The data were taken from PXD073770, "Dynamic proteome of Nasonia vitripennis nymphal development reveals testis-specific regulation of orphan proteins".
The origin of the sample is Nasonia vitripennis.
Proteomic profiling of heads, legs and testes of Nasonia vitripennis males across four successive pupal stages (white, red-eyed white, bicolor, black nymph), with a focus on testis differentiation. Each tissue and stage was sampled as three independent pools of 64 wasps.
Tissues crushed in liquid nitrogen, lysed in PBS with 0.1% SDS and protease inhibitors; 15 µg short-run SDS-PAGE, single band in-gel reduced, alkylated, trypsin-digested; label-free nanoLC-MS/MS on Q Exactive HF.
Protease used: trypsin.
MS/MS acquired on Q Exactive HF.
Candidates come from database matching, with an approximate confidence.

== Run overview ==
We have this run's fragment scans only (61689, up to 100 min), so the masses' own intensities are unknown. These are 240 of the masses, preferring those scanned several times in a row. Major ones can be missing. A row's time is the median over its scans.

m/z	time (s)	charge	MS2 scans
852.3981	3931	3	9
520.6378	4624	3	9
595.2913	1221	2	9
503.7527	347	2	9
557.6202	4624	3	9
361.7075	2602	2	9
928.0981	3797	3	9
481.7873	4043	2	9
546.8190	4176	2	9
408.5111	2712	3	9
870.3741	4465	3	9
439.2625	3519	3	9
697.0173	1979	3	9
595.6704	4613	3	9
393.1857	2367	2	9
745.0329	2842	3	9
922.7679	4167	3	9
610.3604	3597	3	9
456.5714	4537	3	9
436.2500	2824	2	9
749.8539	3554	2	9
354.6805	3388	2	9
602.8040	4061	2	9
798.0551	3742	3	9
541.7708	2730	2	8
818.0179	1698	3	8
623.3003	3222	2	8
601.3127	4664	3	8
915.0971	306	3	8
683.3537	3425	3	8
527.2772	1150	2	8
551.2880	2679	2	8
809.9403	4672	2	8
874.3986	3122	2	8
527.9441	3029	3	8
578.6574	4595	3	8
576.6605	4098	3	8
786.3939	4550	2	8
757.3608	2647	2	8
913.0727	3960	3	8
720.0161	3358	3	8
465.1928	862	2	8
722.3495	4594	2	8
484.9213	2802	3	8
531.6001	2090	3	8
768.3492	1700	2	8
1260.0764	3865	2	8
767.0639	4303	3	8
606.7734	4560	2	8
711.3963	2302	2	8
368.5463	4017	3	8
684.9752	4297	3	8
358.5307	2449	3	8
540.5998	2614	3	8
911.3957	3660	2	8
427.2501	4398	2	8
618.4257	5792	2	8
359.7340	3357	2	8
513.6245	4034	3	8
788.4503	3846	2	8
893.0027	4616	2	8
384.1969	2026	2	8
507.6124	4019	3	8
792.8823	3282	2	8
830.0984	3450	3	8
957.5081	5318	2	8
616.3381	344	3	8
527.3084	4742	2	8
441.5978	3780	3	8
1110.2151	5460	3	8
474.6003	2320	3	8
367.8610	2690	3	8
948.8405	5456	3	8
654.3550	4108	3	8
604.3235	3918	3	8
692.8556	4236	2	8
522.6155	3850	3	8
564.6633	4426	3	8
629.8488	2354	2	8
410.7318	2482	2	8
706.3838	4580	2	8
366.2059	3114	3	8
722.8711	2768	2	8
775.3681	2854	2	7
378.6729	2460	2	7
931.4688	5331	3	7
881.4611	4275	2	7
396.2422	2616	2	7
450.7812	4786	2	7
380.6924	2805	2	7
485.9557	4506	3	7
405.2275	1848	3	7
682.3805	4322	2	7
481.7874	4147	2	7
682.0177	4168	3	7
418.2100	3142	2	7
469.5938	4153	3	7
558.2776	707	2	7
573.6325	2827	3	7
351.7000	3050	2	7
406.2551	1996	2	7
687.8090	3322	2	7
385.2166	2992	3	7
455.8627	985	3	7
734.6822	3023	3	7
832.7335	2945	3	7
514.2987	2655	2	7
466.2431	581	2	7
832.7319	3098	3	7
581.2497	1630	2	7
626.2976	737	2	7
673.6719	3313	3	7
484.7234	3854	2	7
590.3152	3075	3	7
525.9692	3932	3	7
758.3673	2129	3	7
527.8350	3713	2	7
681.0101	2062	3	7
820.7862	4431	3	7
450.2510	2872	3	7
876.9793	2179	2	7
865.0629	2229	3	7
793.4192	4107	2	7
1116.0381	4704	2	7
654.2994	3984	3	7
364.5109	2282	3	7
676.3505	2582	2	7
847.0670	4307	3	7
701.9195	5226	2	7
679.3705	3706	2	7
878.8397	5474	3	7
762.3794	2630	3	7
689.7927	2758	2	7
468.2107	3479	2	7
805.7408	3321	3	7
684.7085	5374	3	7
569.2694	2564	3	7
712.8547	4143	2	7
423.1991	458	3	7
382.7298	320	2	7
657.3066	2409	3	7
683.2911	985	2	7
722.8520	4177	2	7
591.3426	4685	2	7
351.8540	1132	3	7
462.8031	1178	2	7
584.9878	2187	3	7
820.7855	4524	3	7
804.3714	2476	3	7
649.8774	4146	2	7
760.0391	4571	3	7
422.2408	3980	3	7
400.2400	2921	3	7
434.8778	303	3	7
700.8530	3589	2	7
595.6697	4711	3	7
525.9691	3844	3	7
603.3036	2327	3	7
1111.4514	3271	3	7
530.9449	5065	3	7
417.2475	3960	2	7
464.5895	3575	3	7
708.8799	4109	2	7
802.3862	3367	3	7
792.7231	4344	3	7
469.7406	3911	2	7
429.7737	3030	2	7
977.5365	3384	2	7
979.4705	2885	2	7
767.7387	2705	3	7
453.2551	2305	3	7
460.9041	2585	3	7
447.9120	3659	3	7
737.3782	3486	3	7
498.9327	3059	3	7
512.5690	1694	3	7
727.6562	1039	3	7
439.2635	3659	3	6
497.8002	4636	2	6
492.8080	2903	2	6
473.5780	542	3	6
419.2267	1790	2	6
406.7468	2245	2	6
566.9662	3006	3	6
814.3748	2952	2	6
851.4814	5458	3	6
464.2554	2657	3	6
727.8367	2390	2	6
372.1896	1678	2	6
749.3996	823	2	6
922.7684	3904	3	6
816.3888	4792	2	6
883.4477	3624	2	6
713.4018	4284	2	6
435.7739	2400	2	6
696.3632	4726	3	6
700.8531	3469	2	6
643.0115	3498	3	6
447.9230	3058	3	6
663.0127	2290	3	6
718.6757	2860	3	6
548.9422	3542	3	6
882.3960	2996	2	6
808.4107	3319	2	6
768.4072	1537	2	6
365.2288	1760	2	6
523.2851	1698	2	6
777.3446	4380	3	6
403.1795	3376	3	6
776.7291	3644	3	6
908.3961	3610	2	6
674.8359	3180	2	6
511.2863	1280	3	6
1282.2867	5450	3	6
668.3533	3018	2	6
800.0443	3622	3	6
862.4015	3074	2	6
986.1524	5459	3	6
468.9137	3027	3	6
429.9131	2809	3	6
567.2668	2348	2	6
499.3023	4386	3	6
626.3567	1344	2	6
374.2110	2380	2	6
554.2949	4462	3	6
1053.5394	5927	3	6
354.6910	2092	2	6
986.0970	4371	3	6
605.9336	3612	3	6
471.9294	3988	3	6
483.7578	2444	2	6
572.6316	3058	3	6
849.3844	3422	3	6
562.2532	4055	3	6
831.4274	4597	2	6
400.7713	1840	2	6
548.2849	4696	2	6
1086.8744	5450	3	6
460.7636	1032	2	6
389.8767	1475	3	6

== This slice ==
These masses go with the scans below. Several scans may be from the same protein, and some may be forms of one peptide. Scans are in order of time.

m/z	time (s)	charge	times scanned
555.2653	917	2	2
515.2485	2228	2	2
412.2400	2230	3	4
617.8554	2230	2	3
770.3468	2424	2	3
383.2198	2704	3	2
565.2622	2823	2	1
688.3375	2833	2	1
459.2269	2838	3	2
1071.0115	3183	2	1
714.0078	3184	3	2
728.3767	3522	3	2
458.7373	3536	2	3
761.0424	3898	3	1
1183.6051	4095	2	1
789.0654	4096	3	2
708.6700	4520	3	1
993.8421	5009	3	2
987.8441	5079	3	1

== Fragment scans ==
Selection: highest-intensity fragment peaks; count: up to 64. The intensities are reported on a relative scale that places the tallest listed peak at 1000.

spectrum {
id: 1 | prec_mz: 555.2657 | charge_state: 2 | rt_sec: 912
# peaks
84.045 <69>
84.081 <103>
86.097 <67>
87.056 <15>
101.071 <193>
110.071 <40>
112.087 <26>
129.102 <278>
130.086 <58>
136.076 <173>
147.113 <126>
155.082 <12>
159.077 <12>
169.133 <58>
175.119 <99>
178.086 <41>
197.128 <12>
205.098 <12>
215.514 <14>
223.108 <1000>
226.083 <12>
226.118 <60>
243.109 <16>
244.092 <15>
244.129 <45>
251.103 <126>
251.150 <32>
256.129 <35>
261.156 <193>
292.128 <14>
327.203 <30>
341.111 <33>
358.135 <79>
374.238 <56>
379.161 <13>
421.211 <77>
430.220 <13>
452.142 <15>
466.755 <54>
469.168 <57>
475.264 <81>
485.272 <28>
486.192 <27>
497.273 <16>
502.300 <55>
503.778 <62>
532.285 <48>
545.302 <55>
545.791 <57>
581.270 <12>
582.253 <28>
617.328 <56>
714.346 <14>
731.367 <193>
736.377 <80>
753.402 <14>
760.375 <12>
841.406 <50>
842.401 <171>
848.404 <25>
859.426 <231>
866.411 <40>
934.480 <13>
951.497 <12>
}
Suggested sequence: SYQNDQINK
Certainty: very high, 99%
Source protein: Eukaryotic translation initiation factor 3 subunit L (100114220, A0A7M7G384)
Peak annotations:
84.045,immonium Q-NH3
84.081,immonium K-NH3
86.097,immonium L/I
87.056,immonium N
101.071,immonium Q
129.102,y1-H2O
130.086,y1-NH3
136.076,immonium Y
147.113,y1
223.108,a2
243.109,int. QN
244.092,int. DQ
244.129,y2-NH3
251.103,b2
261.156,y2
292.128,int. YQ
358.135,int. QND
374.238,y3
379.161,b3
421.211,y7-H2O^2+
430.220,y7^2+
485.272,y4-NH3
486.192,int. QNDQ
502.300,y4
617.328,y5
714.346,y6-NH3
731.367,y6
842.401,y7-NH3
859.426,y7

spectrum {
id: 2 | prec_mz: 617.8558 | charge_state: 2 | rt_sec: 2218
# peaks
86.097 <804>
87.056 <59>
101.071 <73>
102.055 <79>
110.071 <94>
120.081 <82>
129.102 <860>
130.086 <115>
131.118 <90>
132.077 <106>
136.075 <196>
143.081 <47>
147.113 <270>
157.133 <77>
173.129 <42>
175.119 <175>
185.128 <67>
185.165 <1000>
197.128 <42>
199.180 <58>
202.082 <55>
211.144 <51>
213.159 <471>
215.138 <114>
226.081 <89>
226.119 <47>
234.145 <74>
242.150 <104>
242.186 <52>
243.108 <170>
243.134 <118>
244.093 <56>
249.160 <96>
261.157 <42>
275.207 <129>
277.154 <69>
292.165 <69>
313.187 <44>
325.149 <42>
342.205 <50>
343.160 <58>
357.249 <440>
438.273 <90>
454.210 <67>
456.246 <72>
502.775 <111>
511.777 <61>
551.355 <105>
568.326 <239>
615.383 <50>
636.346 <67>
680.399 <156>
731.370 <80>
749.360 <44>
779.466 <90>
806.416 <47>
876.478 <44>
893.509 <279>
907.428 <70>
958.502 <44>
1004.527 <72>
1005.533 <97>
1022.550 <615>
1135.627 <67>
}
Suggested sequence: VLENVELYKK
Certainty: very high, 99%
Source protein: Eukaryotic translation initiation factor 3 subunit L (100114220, A0A7M7G384)
Peak annotations:
86.097,immonium L/I
87.056,immonium N
102.055,immonium E
129.102,y1-H2O
130.086,y1-NH3
136.075,immonium Y
147.113,y1
185.165,a2
213.159,b2
215.138,int. LE-CO
226.081,int. EN-H2O
243.134,int. LE
244.093,int. EN
249.160,int. LY-CO
275.207,y2
277.154,int. LY
292.165,int. YK
325.149,int. ENV-H2O
342.205,b3
343.160,int. ENV
438.273,y3
456.246,b4
502.775,y8-H2O^2+
511.777,y8^2+
551.355,y4
568.326,y9^2+
680.399,y5
779.466,y6
876.478,y7-NH3
893.509,y7
1005.533,y8-NH3
1022.550,y8
1135.627,y9

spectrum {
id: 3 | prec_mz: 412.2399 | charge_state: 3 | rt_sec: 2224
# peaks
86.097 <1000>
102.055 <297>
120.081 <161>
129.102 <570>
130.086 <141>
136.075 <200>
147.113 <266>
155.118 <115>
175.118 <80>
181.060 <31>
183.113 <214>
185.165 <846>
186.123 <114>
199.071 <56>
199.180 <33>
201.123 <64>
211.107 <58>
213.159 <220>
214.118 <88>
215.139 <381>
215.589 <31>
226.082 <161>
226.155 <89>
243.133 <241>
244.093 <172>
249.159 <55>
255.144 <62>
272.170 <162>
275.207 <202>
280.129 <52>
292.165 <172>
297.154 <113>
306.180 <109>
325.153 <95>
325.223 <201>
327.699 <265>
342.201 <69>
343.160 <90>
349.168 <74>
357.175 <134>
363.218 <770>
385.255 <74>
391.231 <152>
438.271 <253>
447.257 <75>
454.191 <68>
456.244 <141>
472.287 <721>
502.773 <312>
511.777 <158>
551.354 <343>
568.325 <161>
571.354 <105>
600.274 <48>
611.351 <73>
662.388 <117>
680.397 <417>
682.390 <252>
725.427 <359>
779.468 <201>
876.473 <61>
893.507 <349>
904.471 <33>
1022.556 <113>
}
Same neutral mass as scan 2, in a different charge state and at about the same time. The peaks in common include that scan's y3, y4, y5, y6, y7, y8, y8^2+ and y9^2+.
Suggested sequence: VLENVELYKK
Certainty: very high, 99%
Source protein: Eukaryotic translation initiation factor 3 subunit L (100114220, A0A7M7G384)
Peak annotations:
86.097,immonium L/I
102.055,immonium E
129.102,y1-H2O
130.086,y1-NH3
136.075,immonium Y
147.113,y1
185.165,a2
186.123,int. NV-CO
213.159,b2
214.118,int. NV
215.139,int. LE-CO
226.082,int. EN-H2O
243.133,int. LE
244.093,int. EN
275.207,y2
292.165,int. YK
325.153,int. ENV-H2O
342.201,b3
343.160,int. ENV
357.175,int. LEN
438.271,y3
447.257,y7^2+
456.244,b4
502.773,y8-H2O^2+
511.777,y8^2+
551.354,y4
568.325,y9^2+
662.388,y5-H2O
680.397,y5
779.468,y6
876.473,y7-NH3
893.507,y7
1022.556,y8

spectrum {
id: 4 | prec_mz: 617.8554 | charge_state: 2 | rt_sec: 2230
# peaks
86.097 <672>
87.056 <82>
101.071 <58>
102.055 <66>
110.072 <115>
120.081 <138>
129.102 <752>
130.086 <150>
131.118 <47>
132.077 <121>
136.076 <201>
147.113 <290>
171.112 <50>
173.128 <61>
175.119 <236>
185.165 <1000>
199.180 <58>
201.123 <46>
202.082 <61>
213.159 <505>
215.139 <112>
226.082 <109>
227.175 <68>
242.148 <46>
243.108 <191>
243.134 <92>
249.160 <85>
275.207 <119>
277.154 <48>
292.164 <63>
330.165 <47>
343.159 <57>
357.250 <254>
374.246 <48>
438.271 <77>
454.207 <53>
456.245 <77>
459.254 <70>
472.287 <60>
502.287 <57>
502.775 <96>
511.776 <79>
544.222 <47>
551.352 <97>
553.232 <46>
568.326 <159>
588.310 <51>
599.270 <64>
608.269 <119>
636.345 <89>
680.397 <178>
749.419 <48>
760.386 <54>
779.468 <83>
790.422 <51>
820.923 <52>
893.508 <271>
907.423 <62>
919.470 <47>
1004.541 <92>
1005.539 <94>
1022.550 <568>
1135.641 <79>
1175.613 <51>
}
Same precursor as scan 2 and at about the same time. The peaks in common include scan 2's y4, y5, y6, y7, y8, y8^2+, y9 and y9^2+.
Suggested sequence: VLENVELYKK
Certainty: very high, 99%
Source protein: Eukaryotic translation initiation factor 3 subunit L (100114220, A0A7M7G384)
Peak annotations:
86.097,immonium L/I
87.056,immonium N
102.055,immonium E
129.102,y1-H2O
130.086,y1-NH3
136.076,immonium Y
147.113,y1
185.165,a2
213.159,b2
215.139,int. LE-CO
243.134,int. LE
249.160,int. LY-CO
275.207,y2
277.154,int. LY
292.164,int. YK
343.159,int. ENV
438.271,y3
456.245,b4
502.775,y8-H2O^2+
511.776,y8^2+
551.352,y4
568.326,y9^2+
680.397,y5
779.468,y6
893.508,y7
1004.541,y8-H2O
1005.539,y8-H2O isotope
1022.550,y8
1135.641,y9

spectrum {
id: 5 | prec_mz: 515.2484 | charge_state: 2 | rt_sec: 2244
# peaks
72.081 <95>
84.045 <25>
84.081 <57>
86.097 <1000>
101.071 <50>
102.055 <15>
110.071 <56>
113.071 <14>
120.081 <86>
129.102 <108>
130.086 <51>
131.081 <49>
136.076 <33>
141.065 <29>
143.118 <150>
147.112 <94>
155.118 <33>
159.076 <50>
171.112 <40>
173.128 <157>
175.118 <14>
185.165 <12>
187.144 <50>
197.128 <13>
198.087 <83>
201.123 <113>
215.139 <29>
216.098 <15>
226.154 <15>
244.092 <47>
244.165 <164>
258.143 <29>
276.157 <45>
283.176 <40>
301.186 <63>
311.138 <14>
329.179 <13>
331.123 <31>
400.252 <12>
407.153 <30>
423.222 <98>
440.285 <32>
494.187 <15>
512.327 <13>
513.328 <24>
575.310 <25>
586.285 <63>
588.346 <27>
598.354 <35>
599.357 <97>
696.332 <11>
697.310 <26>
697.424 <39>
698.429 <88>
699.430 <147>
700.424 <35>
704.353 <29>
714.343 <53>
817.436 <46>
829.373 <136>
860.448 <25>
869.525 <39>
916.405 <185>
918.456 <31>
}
Suggested sequence: LSDQYFEK
Certainty: very high, 99%
Source protein: Eukaryotic translation initiation factor 3 subunit L (100114220, A0A7M7G384)
Peak annotations:
84.045,immonium E-H2O
84.081,immonium K-NH3
86.097,immonium L/I
101.071,immonium Q
102.055,immonium E
120.081,immonium F
129.102,y1-H2O
130.086,y1-NH3
136.076,immonium Y
147.112,y1
173.128,a2
201.123,b2
216.098,int. DQ-CO
244.092,int. DQ
258.143,y2-H2O
276.157,y2
311.138,int. YF
331.123,int. SDQ
407.153,int. DQY
423.222,y3
494.187,int. SDQY
586.285,y4
696.332,y5-H2O
697.310,y5-NH3
714.343,y5
829.373,y6
916.405,y7

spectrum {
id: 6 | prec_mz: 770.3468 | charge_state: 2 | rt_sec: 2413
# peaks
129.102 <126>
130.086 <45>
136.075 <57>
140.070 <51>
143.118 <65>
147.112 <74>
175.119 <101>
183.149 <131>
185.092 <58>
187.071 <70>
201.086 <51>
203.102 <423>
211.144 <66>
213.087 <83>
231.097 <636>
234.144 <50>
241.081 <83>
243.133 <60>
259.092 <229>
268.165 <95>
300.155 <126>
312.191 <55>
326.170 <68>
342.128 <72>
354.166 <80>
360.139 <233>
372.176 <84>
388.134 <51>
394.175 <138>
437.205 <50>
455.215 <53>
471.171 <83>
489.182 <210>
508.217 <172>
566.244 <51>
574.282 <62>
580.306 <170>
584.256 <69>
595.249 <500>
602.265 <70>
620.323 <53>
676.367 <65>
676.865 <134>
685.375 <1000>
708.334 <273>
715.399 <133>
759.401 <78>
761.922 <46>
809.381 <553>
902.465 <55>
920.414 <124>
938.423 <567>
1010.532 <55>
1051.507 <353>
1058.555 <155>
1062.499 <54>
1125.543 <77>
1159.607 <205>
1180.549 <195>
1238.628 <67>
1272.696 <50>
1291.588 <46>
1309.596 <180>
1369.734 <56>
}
Suggested sequence: TEEELETLSNC(cam)SK
Certainty: very high, 99%
Source protein: Eukaryotic translation initiation factor 3 subunit L (100114220, A0A7M7G384)
Peak annotations:
129.102,y1-H2O
130.086,y1-NH3
147.112,y1
203.102,a2
213.087,b2-H2O
231.097,b2
234.144,y2
241.081,int. EE-H2O
243.133,int. EL
259.092,int. EE
342.128,b3-H2O
354.166,int. EEL-H2O
360.139,b3
372.176,int. EEL
388.134,int. EEE
394.175,y3
471.171,b4-H2O
489.182,b4
508.217,y4
584.256,b5-H2O
595.249,y5
602.265,b5
708.334,y6
809.381,y7
920.414,y8-H2O
938.423,y8
1051.507,y9
1180.549,y10
1291.588,y11-H2O
1309.596,y11
Probable co-eluting peptide: GLPITGNKNELVER, charge 2, m/z 770.43; its peaks: y1 175.119, b3 268.165, y6 759.401, y9 1058.555, y10 1159.607, y11 1272.696, y12 1369.734

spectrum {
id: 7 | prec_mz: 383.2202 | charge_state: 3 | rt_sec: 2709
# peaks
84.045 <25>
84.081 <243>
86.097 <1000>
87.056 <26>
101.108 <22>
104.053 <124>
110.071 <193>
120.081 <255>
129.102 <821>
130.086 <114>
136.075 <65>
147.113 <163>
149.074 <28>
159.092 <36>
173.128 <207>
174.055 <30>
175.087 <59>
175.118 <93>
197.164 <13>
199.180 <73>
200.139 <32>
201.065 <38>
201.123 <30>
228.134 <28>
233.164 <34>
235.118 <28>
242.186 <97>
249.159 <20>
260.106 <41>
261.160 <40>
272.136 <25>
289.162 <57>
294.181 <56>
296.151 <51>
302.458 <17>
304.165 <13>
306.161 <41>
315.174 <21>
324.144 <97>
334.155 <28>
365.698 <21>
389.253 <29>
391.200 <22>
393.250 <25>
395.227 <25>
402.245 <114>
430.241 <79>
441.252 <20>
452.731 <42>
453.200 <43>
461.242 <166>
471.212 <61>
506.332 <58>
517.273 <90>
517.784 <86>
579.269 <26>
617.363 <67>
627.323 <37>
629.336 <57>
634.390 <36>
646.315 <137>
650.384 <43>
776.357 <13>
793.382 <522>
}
Suggested sequence: ILKFEDLNR
Certainty: very high, 99%
Source protein: Eukaryotic translation initiation factor 3 subunit L (100114220, A0A7M7G384)
Peak annotations:
84.045,immonium E-H2O
84.081,immonium K-NH3
86.097,immonium L/I
87.056,immonium N
101.108,immonium K
120.081,immonium F
175.118,y1
199.180,a2
200.139,int. LN-CO
228.134,int. LN
242.186,int. LK
272.136,y2-NH3
289.162,y2
389.253,int. LKF
402.245,y3
452.731,y7-NH3^2+
461.242,y7^2+
517.273,y4
517.784,y8^2+
646.315,y5
776.357,y6-NH3
793.382,y6

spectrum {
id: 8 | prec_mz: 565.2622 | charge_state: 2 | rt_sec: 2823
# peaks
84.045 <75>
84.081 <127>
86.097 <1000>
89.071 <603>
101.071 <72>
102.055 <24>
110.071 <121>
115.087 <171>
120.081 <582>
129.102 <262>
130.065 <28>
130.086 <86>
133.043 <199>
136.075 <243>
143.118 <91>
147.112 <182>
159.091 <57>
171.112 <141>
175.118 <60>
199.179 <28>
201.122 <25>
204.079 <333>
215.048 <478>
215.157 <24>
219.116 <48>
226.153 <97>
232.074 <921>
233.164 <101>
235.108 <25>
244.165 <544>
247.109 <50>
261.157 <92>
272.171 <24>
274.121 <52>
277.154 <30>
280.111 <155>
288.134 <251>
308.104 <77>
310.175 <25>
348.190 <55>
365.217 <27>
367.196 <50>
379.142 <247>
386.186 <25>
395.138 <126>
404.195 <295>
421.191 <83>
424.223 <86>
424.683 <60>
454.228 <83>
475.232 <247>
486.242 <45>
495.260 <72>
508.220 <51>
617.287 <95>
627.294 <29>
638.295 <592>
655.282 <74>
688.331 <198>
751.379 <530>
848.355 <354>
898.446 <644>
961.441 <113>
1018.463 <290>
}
Suggested sequence: AC(cam)FLYAC(cam)PK
Certainty: very high, 99%
Source protein: Eukaryotic translation initiation factor 3 subunit L (100114220, A0A7M7G384)
Peak annotations:
84.081,immonium K-NH3
86.097,immonium L/I
120.081,immonium F
129.102,y1-H2O
130.086,y1-NH3
133.043,immonium C(cam)
136.075,immonium Y
147.112,y1
204.079,a2
226.153,y2-H2O
232.074,b2
233.164,int. FL-CO
235.108,int. YA
244.165,y2
261.157,int. FL
277.154,int. LY
280.111,int. C(cam)F-CO
308.104,int. C(cam)F
348.190,int. LYA
379.142,b3
386.186,y3-H2O
395.138,int. YAC(cam)
404.195,y3
421.191,int. C(cam)FL
424.223,int. FLY
475.232,y4
495.260,int. FLYA
508.220,int. LYAC(cam)
638.295,y5
751.379,y6
898.446,y7

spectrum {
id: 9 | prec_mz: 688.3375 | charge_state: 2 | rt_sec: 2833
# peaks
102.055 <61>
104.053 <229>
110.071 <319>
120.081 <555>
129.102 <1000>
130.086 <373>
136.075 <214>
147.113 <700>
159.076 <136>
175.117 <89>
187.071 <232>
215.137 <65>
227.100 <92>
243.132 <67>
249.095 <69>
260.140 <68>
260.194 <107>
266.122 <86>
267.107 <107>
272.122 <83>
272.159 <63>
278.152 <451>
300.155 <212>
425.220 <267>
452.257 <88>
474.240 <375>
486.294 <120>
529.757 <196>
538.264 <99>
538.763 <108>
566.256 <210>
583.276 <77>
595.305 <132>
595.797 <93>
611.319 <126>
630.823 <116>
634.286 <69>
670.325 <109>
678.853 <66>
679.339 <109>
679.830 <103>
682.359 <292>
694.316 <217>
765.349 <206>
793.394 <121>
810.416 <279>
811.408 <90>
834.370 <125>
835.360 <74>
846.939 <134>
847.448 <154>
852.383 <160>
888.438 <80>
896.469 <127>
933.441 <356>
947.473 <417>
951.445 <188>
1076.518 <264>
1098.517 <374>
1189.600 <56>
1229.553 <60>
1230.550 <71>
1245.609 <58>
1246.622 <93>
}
Suggested sequence: DAIEHQASVFMK
Certainty: very high, 99%
Source protein: Eukaryotic translation initiation factor 3 subunit L (100114220, A0A7M7G384)
Peak annotations:
102.055,immonium E
104.053,immonium M
110.071,immonium H
120.081,immonium F
129.102,y1-H2O
130.086,y1-NH3
147.113,y1
159.076,a2
187.071,b2
215.137,int. IE-CO
243.132,int. IE
249.095,int. EH-H2O
260.140,y2-H2O
266.122,int. HQ
267.107,int. EH
272.159,a3
278.152,y2
300.155,b3
425.220,y3
474.240,y8^2+
529.757,y9-H2O^2+
538.264,a5
538.763,y9^2+
566.256,b5
595.305,y10^2+
611.319,y5
630.823,y11^2+
682.359,y6
694.316,b6
765.349,b7
793.394,y7-NH3
810.416,y7
834.370,b8-H2O
835.360,b8-NH3
852.383,b8
933.441,b9-H2O
947.473,y8
951.445,b9
1076.518,y9
1098.517,b10
1189.600,y10
1229.553,b11
1230.550,b11 isotope

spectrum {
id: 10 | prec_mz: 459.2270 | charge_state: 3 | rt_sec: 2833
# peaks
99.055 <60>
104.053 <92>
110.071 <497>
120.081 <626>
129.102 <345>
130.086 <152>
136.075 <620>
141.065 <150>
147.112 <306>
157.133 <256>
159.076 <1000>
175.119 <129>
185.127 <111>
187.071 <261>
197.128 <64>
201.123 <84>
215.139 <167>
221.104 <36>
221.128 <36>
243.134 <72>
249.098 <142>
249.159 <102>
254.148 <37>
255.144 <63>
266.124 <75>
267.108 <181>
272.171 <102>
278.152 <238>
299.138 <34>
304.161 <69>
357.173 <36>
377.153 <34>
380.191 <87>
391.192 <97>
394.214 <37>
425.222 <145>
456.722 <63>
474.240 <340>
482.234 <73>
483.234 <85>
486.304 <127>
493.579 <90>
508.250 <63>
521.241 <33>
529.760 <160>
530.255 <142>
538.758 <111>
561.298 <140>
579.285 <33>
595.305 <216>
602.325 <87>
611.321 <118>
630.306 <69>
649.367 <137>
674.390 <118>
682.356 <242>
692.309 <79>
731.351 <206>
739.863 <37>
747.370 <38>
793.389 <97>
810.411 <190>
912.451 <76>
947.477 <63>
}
Same neutral mass as scan 9, at another charge and at about the same time. Recurring here: scan 9's y3, y5, y6, y7, y8, y8^2+, y9^2+ and y10^2+.
Suggested sequence: DAIEHQASVFMK
Certainty: very high, 99%
Source protein: Eukaryotic translation initiation factor 3 subunit L (100114220, A0A7M7G384)
Peak annotations:
104.053,immonium M
110.071,immonium H
120.081,immonium F
129.102,y1-H2O
130.086,y1-NH3
147.112,y1
157.133,int. AI-CO
159.076,a2
185.127,int. AI
187.071,b2
215.139,int. IE-CO
243.134,int. IE
249.098,int. EH-H2O
266.124,int. HQ
267.108,int. EH
278.152,y2
380.191,int. IEH
425.222,y3
474.240,y8^2+
508.250,int. IEHQ
529.760,y9-H2O^2+
530.255,y9-NH3^2+
538.758,y9^2+
595.305,y10^2+
611.321,y5
682.356,y6
793.389,y7-NH3
810.411,y7
947.477,y8

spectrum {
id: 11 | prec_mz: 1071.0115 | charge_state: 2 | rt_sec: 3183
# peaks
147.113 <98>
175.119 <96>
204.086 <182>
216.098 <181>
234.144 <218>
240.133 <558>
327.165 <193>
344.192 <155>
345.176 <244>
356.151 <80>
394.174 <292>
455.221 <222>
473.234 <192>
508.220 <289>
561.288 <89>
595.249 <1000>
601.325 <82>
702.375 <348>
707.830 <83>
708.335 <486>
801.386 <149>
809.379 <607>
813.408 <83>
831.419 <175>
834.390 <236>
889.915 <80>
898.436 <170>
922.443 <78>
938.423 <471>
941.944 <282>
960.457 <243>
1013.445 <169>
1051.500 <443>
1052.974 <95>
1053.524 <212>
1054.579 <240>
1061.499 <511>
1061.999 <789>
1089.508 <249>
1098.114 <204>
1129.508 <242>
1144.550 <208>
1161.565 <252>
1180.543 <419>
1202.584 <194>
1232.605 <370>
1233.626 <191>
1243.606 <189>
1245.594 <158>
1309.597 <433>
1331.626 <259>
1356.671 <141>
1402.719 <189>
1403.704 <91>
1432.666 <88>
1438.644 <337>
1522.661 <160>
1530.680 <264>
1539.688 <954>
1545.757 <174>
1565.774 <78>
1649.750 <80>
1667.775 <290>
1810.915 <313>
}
Suggested sequence: ASVSQKTEEELETLSNC(cam)SK via the M+1 peak
Certainty: very high, 99%
Source protein: Eukaryotic translation initiation factor 3 subunit L (100114220, A0A7M7G384)
Peak annotations:
147.113,y1
216.098,int. SQ
234.144,y2
240.133,b3-H2O
327.165,b4-H2O
344.192,int. SQK
345.176,b4
394.174,y3
455.221,b5-H2O
473.234,b5
508.220,y4
595.249,y5
601.325,b6
702.375,b7
707.830,b13-H2O^2+
708.335,y6
809.379,y7
813.408,b8-H2O
831.419,b8
834.390,y14^2+
889.915,y15-NH3^2+
938.423,y8
941.944,y16^2+
960.457,b9
1051.500,y9
1061.499,precursor-H2O^2+
1061.999,precursor-NH3^2+
1089.508,b10
1180.543,y10
1202.584,b11
1309.597,y11
1331.626,b12
1432.666,b13
1438.644,y12
1522.661,y13-NH3
1539.688,y13
1545.757,b14
1649.750,y14-H2O
1667.775,y14

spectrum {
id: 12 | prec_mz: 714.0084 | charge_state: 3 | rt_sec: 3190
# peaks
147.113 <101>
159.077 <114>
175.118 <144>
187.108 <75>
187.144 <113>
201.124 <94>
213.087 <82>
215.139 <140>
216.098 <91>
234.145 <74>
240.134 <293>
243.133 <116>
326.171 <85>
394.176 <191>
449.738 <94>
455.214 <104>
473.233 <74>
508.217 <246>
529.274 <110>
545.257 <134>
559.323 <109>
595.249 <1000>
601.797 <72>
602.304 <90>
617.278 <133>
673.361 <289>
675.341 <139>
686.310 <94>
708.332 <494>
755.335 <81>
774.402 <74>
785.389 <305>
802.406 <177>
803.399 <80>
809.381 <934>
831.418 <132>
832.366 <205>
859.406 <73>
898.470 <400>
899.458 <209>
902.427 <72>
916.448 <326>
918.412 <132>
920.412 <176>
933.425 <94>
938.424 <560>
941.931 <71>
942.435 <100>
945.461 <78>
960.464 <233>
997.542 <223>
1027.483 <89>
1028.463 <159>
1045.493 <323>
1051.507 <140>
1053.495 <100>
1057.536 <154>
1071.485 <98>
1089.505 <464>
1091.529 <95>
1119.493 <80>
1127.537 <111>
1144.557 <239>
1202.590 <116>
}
Relative to scan 6, this peptide measures about 600.32 Da heavier. The peaks in common include that scan's y2, y3, y4, y5, y6, y7, y8 and y9. Shifted by that mass: that scan's b2 to 831.418 (b8 here), b3 to 960.464 (b9 here), b4 to 1089.505 (b10 here), b5 to 1202.590 (b11 here).
Suggested sequence: ASVSQKTEEELETLSNC(cam)SK
Certainty: very high, 99%
Source protein: Eukaryotic translation initiation factor 3 subunit L (100114220, A0A7M7G384)
Peak annotations:
147.113,y1
159.077,b2
187.108,int. SV
187.144,int. TL-CO
201.124,int. LS
215.139,int. TL
216.098,int. SQ
234.145,y2
240.134,b3-H2O
243.133,int. EL
394.176,y3
473.233,b5
508.217,y4
545.257,b10^2+
595.249,y5
601.797,b11^2+
602.304,b11^2+ isotope
708.332,y6
809.381,y7
831.418,b8
920.412,y8-H2O
933.425,y16-NH3^2+
938.424,y8
941.931,y16^2+
942.435,y16^2+ isotope
960.464,b9
1051.507,y9
1071.485,b10-H2O
1089.505,b10
1202.590,b11

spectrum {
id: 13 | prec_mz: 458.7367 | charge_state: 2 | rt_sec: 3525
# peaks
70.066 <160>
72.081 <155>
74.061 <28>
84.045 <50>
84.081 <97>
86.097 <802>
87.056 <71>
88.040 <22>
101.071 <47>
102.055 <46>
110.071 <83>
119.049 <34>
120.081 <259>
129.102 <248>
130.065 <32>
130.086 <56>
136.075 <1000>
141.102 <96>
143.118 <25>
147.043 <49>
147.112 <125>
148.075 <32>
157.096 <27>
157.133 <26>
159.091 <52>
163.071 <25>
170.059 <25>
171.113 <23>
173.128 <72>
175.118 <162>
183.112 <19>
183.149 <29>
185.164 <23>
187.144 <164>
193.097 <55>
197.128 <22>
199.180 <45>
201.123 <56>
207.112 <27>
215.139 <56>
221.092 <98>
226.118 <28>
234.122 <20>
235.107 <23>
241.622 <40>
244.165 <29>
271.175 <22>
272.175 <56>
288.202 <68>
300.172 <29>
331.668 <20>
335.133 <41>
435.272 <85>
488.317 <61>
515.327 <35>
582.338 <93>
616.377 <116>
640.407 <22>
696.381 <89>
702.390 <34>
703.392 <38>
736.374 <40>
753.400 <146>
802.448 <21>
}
Suggested sequence: YGNFFIR
Certainty: very high, 99%
Source protein: Eukaryotic translation initiation factor 3 subunit L (100114220, A0A7M7G384)
Peak annotations:
86.097,immonium L/I
87.056,immonium N
120.081,immonium F
136.075,immonium Y
175.118,y1
193.097,a2
221.092,b2
271.175,y2-NH3
288.202,y2
335.133,b3
435.272,y3
582.338,y4
696.381,y5
736.374,y6-NH3
753.400,y6

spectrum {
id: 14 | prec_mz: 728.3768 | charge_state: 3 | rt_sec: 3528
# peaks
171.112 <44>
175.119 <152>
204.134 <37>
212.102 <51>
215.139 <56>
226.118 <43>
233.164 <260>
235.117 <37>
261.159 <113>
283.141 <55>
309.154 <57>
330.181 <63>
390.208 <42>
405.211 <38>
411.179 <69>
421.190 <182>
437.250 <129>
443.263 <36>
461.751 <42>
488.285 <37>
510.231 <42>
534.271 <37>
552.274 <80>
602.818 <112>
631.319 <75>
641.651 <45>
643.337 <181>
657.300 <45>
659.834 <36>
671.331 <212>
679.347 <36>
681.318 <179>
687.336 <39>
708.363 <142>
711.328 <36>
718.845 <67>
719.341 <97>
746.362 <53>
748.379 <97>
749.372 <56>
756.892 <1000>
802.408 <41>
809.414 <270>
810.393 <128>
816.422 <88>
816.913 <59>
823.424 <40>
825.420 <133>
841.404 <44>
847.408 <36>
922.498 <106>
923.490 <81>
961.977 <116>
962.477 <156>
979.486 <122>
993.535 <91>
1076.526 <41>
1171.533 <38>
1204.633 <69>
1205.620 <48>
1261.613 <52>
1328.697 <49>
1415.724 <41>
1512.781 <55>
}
Suggested sequence: FLC(cam)LHPPNPNAIKEDYVR
Certainty: very high, 99%
Source protein: Eukaryotic translation initiation factor 3 subunit L (100114220, A0A7M7G384)
Peak annotations:
175.119,y1
212.102,int. PN
233.164,a2
235.117,int. HP
261.159,b2
283.141,int. PNA
309.154,int. PPN
405.211,y6^2+
411.179,int. C(cam)LH
421.190,b3
437.250,y3
461.751,y7^2+
534.271,b4
552.274,y4
602.818,y10^2+
641.651,y16^3+
643.337,a5
659.834,y11^2+
671.331,b5
679.347,y17^3+
681.318,y5
708.363,y12^2+
748.379,y13-NH3^2+
756.892,y13^2+
809.414,y6
816.422,b14^2+
816.913,y14-NH3^2+
825.420,y14^2+
922.498,y7
961.977,y16^2+
962.477,y16^2+ isotope
979.486,b8
993.535,y8
1076.526,b9
1204.633,y10
1261.613,b11
1415.724,y12
1512.781,y13

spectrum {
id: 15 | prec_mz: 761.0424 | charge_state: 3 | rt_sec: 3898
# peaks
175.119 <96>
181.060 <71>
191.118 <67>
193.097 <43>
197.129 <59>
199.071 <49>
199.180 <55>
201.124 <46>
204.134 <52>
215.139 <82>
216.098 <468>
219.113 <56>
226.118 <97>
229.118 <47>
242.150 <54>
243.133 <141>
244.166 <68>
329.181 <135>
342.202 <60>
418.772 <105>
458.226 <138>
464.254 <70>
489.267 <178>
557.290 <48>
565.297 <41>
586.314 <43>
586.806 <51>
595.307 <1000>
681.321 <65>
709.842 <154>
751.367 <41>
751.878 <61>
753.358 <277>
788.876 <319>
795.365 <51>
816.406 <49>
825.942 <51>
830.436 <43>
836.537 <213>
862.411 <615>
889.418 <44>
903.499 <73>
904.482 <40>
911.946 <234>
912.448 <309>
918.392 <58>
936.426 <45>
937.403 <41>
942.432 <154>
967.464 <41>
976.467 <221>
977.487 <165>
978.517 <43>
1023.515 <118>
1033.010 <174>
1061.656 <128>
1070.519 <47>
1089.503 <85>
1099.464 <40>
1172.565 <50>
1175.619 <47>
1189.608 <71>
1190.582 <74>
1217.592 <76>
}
Suggested sequence: SQLEVFASGGDPDSVAGQFGRR via the M+1 peak
Certainty: very high, 99%
Source protein: Eukaryotic translation initiation factor 3 subunit L (100114220, A0A7M7G384)
Peak annotations:
175.119,y1
191.118,int. FA-CO
199.071,b2-NH3
201.124,int. EV-CO
215.139,int. LE-CO
216.098,b2
219.113,int. FA
229.118,int. EV
242.150,int. QL
243.133,int. LE
329.181,b3
342.202,int. LEV
458.226,b4
489.267,y9^2+
557.290,b5
595.307,y11^2+
709.842,y14^2+
753.358,y15^2+
788.876,y16^2+
862.411,y17^2+
911.946,y18^2+
912.448,y18^2+ isotope
967.464,y19-H2O^2+
976.467,b10
1033.010,y20^2+
1189.608,y11

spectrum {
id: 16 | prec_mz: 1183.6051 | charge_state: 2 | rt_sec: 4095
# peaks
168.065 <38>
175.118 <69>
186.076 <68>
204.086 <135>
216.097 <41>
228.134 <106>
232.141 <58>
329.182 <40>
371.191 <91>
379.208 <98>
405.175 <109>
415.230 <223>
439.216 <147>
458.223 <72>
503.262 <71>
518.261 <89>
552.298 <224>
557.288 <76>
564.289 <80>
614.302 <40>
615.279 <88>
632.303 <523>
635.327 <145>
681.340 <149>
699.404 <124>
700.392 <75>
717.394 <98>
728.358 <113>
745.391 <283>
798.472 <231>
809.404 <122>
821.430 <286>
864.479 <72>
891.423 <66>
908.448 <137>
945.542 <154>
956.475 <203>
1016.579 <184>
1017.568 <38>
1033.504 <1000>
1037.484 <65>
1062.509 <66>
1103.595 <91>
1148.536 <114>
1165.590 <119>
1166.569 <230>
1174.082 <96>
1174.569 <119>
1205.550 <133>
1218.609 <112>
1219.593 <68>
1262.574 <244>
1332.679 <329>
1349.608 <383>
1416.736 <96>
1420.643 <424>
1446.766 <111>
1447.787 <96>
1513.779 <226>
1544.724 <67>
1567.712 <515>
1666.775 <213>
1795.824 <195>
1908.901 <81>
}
Suggested sequence: IKSQLEVFASGGDPDSVAGQFGR via the M+1 peak
Certainty: high, 90%
Source protein: Eukaryotic translation initiation factor 3 subunit L (100114220, A0A7M7G384)
Peak annotations:
175.118,y1
216.097,int. SQ
228.134,int. VAG
232.141,y2
329.182,int. SQL
371.191,int. QLE
379.208,y3
458.223,int. SQLE
564.289,y5
635.327,y6
699.404,b6
798.472,b7
821.430,y8
945.542,b8
1016.579,b9
1033.504,y10
1062.509,y21^2+
1103.595,b10
1148.536,y11
1174.082,precursor-H2O^2+
1174.569,precursor-NH3^2+
1205.550,y12
1262.574,y13
1332.679,b13
1349.608,y14
1420.643,y15
1567.712,y16
1666.775,y17
1795.824,y18
1908.901,y19

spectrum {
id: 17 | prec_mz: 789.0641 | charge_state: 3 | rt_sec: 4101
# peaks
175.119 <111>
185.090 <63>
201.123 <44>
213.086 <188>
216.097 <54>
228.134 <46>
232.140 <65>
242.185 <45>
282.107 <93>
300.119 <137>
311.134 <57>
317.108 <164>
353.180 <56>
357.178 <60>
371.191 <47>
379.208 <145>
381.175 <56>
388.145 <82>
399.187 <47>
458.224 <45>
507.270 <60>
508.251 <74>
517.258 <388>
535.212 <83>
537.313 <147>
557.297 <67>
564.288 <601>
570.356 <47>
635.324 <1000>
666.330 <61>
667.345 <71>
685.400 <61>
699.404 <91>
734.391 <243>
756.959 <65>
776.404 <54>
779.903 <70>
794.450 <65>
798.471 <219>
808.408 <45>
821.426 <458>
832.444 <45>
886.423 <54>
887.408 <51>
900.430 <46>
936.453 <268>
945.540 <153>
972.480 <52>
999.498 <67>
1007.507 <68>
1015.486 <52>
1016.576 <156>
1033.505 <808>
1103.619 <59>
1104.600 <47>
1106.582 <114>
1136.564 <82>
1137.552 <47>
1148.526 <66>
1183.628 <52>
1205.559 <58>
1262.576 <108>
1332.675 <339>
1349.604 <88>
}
Suggested sequence: IKSQLEVFASGGDPDSVAGQFGR
Certainty: very high, 99%
Source protein: Eukaryotic translation initiation factor 3 subunit L (100114220, A0A7M7G384)
Peak annotations:
175.119,y1
185.090,int. DP-CO
213.086,int. DP
216.097,int. SQ
228.134,int. VAG
232.140,y2
242.185,b2
282.107,int. PDS-H2O
300.119,int. PDS
317.108,int. SGGD
353.180,int. QLE-H2O
371.191,int. QLE
379.208,y3
399.187,int. PDSV
458.224,int. SQLE
507.270,y4
508.251,y10-H2O^2+
517.258,y10^2+
564.288,y5
570.356,b5
635.324,y6
699.404,b6
734.391,y7
798.471,b7
821.426,y8
936.453,y9
945.540,b8
1015.486,y10-H2O
1016.576,b9
1033.505,y10
1148.526,y11
1205.559,y12
1262.576,y13
1332.675,b13
1349.604,y14

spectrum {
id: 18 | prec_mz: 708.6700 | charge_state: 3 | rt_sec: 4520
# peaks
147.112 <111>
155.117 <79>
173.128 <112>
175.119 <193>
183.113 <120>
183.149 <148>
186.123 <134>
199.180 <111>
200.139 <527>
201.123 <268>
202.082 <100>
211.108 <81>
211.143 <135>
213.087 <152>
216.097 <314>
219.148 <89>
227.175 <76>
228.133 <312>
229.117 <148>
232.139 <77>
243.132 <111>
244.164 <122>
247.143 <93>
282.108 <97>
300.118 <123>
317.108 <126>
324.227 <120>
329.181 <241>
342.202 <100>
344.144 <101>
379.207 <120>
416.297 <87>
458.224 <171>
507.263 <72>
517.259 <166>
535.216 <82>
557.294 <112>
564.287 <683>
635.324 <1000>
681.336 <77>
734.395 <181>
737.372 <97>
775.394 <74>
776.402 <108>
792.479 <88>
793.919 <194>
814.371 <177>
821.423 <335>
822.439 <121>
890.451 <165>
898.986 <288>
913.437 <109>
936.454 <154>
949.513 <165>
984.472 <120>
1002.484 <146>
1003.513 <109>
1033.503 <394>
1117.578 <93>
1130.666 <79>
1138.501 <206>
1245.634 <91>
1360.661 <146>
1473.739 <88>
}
Relative to scan 17, this peptide measures about 241.18 Da lighter. The peaks in common include scan 17's y4, y5, y6, y7, y8, y9, y10 and y10^2+. Shifted by that mass: scan 17's b5 to 329.181 (b3 here), b6 to 458.224 (b4 here), b7 to 557.294 (b5 here), b9 to 775.394 (b7 here).
Suggested sequence: SQLEVFASGGDPDSVAGQFGR
Certainty: very high, 99%
Source protein: Eukaryotic translation initiation factor 3 subunit L (100114220, A0A7M7G384)
Peak annotations:
175.119,y1
202.082,int. SGG
216.097,b2
228.133,int. VAG
232.139,y2
282.108,int. PDS-H2O
300.118,int. PDS
317.108,int. SGGD
329.181,b3
342.202,int. LEV
379.207,y3
458.224,b4
507.263,y4
517.259,y10^2+
557.294,b5
564.287,y5
635.324,y6
734.395,y7
775.394,b7
821.423,y8
936.454,y9
1033.503,y10

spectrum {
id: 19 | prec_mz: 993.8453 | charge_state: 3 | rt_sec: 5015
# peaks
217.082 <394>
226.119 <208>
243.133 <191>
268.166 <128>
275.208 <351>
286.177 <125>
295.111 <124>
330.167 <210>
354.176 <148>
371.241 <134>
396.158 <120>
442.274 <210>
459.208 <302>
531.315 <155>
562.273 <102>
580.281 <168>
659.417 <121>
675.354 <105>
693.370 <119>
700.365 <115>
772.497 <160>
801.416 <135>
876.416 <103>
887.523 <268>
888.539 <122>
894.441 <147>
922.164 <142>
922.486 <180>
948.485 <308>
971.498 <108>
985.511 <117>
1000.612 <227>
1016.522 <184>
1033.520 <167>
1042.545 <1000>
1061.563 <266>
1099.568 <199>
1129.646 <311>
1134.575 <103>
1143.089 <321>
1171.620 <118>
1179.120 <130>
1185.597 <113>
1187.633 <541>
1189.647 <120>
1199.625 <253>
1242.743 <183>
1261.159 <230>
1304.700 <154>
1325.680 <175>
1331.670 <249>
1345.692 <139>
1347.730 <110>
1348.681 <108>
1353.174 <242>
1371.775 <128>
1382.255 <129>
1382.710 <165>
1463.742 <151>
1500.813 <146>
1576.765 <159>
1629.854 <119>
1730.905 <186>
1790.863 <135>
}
Suggested sequence: LATFM(ox)ISNPQQTEEELEIDLKAEIAK via the M+2 peak
Certainty: very high, 99%
Source protein: Eukaryotic translation initiation factor 3 subunit L (100114220, A0A7M7G384)
Peak annotations:
226.119,int. PQ
243.133,int. EL
268.166,b3-H2O
286.177,b3
295.111,int. FM(ox)
354.176,int. PQQ
396.158,int. TFM(ox)
442.274,y4-H2O
531.315,y5
562.273,b5-H2O
580.281,b5
659.417,y6
675.354,b6-H2O
693.370,b6
772.497,y7
876.416,b8-H2O
887.523,y8
894.441,b8
985.511,y17-NH3^2+
1000.612,y9
1033.520,y18-H2O^2+
1042.545,y18^2+
1099.568,y19^2+
1129.646,y10
1134.575,y20-NH3^2+
1143.089,y20^2+
1199.625,y21^2+
1242.743,y11
1348.681,b12
1371.775,y12
1500.813,y13
1629.854,y14
1730.905,y15

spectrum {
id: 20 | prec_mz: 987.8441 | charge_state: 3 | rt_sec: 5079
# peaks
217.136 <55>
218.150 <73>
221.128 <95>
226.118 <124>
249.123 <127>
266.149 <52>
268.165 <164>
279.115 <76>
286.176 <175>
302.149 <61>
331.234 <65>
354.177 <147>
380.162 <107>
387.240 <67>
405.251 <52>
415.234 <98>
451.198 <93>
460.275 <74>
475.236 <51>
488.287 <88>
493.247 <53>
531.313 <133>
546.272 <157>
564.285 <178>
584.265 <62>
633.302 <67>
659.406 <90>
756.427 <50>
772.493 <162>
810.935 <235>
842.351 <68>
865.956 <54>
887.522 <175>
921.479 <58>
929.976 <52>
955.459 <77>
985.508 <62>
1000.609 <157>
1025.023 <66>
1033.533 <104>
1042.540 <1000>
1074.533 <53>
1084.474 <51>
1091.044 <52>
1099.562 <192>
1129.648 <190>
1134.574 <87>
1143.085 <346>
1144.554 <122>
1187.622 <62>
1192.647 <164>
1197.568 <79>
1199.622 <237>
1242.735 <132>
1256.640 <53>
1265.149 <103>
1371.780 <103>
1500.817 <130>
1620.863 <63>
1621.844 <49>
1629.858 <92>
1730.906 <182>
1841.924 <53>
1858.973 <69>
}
Suggested sequence: LATFMISNPQQTEEELEIDLKAEIAK
Certainty: very high, 99%
Source protein: Eukaryotic translation initiation factor 3 subunit L (100114220, A0A7M7G384)
Peak annotations:
218.150,y2
221.128,int. TF-CO
226.118,int. PQ
249.123,int. TF
268.165,b3-H2O
279.115,int. FM
286.176,b3
331.234,y3
354.177,int. PQQ
380.162,int. TFM
415.234,b4-H2O
451.198,int. ATFM
460.275,y4
493.247,int. TFMI
531.313,y5
546.272,b5-H2O
564.285,b5
584.265,int. PQQTE
659.406,y6
772.493,y7
865.956,y15^2+
887.522,y8
921.479,y16-NH3^2+
985.508,y17-NH3^2+
1000.609,y9
1033.533,y18-H2O^2+
1042.540,y18^2+
1091.044,y19-NH3^2+
1099.562,y19^2+
1129.648,y10
1134.574,y20-NH3^2+
1143.085,y20^2+
1199.622,y21^2+
1242.735,y11
1256.640,y22-NH3^2+
1265.149,y22^2+
1371.780,y12
1500.817,y13
1629.858,y14
1730.906,y15
1841.924,y16-NH3
1858.973,y16

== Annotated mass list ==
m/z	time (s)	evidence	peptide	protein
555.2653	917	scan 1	SYQNDQINK	Eukaryotic translation initiation factor 3 subunit L (A0A7M7G384)
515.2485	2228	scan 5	LSDQYFEK	Eukaryotic translation initiation factor 3 subunit L (A0A7M7G384)
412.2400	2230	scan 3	VLENVELYKK	Eukaryotic translation initiation factor 3 subunit L (A0A7M7G384)
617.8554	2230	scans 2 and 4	VLENVELYKK	Eukaryotic translation initiation factor 3 subunit L (A0A7M7G384)
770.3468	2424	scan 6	TEEELETLSNC(cam)SK	Eukaryotic translation initiation factor 3 subunit L (A0A7M7G384)
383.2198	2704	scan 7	ILKFEDLNR	Eukaryotic translation initiation factor 3 subunit L (A0A7M7G384)
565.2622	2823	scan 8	AC(cam)FLYAC(cam)PK	Eukaryotic translation initiation factor 3 subunit L (A0A7M7G384)
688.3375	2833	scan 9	DAIEHQASVFMK	Eukaryotic translation initiation factor 3 subunit L (A0A7M7G384)
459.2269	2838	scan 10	DAIEHQASVFMK	Eukaryotic translation initiation factor 3 subunit L (A0A7M7G384)
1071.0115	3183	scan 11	ASVSQKTEEELETLSNC(cam)SK via the M+1 peak	Eukaryotic translation initiation factor 3 subunit L (A0A7M7G384)
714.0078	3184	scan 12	ASVSQKTEEELETLSNC(cam)SK	Eukaryotic translation initiation factor 3 subunit L (A0A7M7G384)
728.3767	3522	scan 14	FLC(cam)LHPPNPNAIKEDYVR	Eukaryotic translation initiation factor 3 subunit L (A0A7M7G384)
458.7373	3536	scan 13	YGNFFIR	Eukaryotic translation initiation factor 3 subunit L (A0A7M7G384)
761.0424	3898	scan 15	SQLEVFASGGDPDSVAGQFGRR via the M+1 peak	Eukaryotic translation initiation factor 3 subunit L (A0A7M7G384)
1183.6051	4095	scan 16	IKSQLEVFASGGDPDSVAGQFGR via the M+1 peak	Eukaryotic translation initiation factor 3 subunit L (A0A7M7G384)
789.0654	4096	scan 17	IKSQLEVFASGGDPDSVAGQFGR	Eukaryotic translation initiation factor 3 subunit L (A0A7M7G384)
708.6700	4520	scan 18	SQLEVFASGGDPDSVAGQFGR	Eukaryotic translation initiation factor 3 subunit L (A0A7M7G384)
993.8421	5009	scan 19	LATFM(ox)ISNPQQTEEELEIDLKAEIAK via the M+2 peak	Eukaryotic translation initiation factor 3 subunit L (A0A7M7G384)
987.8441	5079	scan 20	LATFMISNPQQTEEELEIDLKAEIAK	Eukaryotic translation initiation factor 3 subunit L (A0A7M7G384)

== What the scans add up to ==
- Scans 1, 2, 3, 4, 5, 6, 7, 8, 9, 10, 11, 12, 13, 14, 15, 16, 17, 18, 19 and 20: 14 peptides of Eukaryotic translation initiation factor 3 subunit L (100114220, A0A7M7G384). These scans cover residues 68-75, 166-184, 204-227, 257-266, 318-326, 376-414, 440-465, 519-525 and 527-535 of its 542 residues.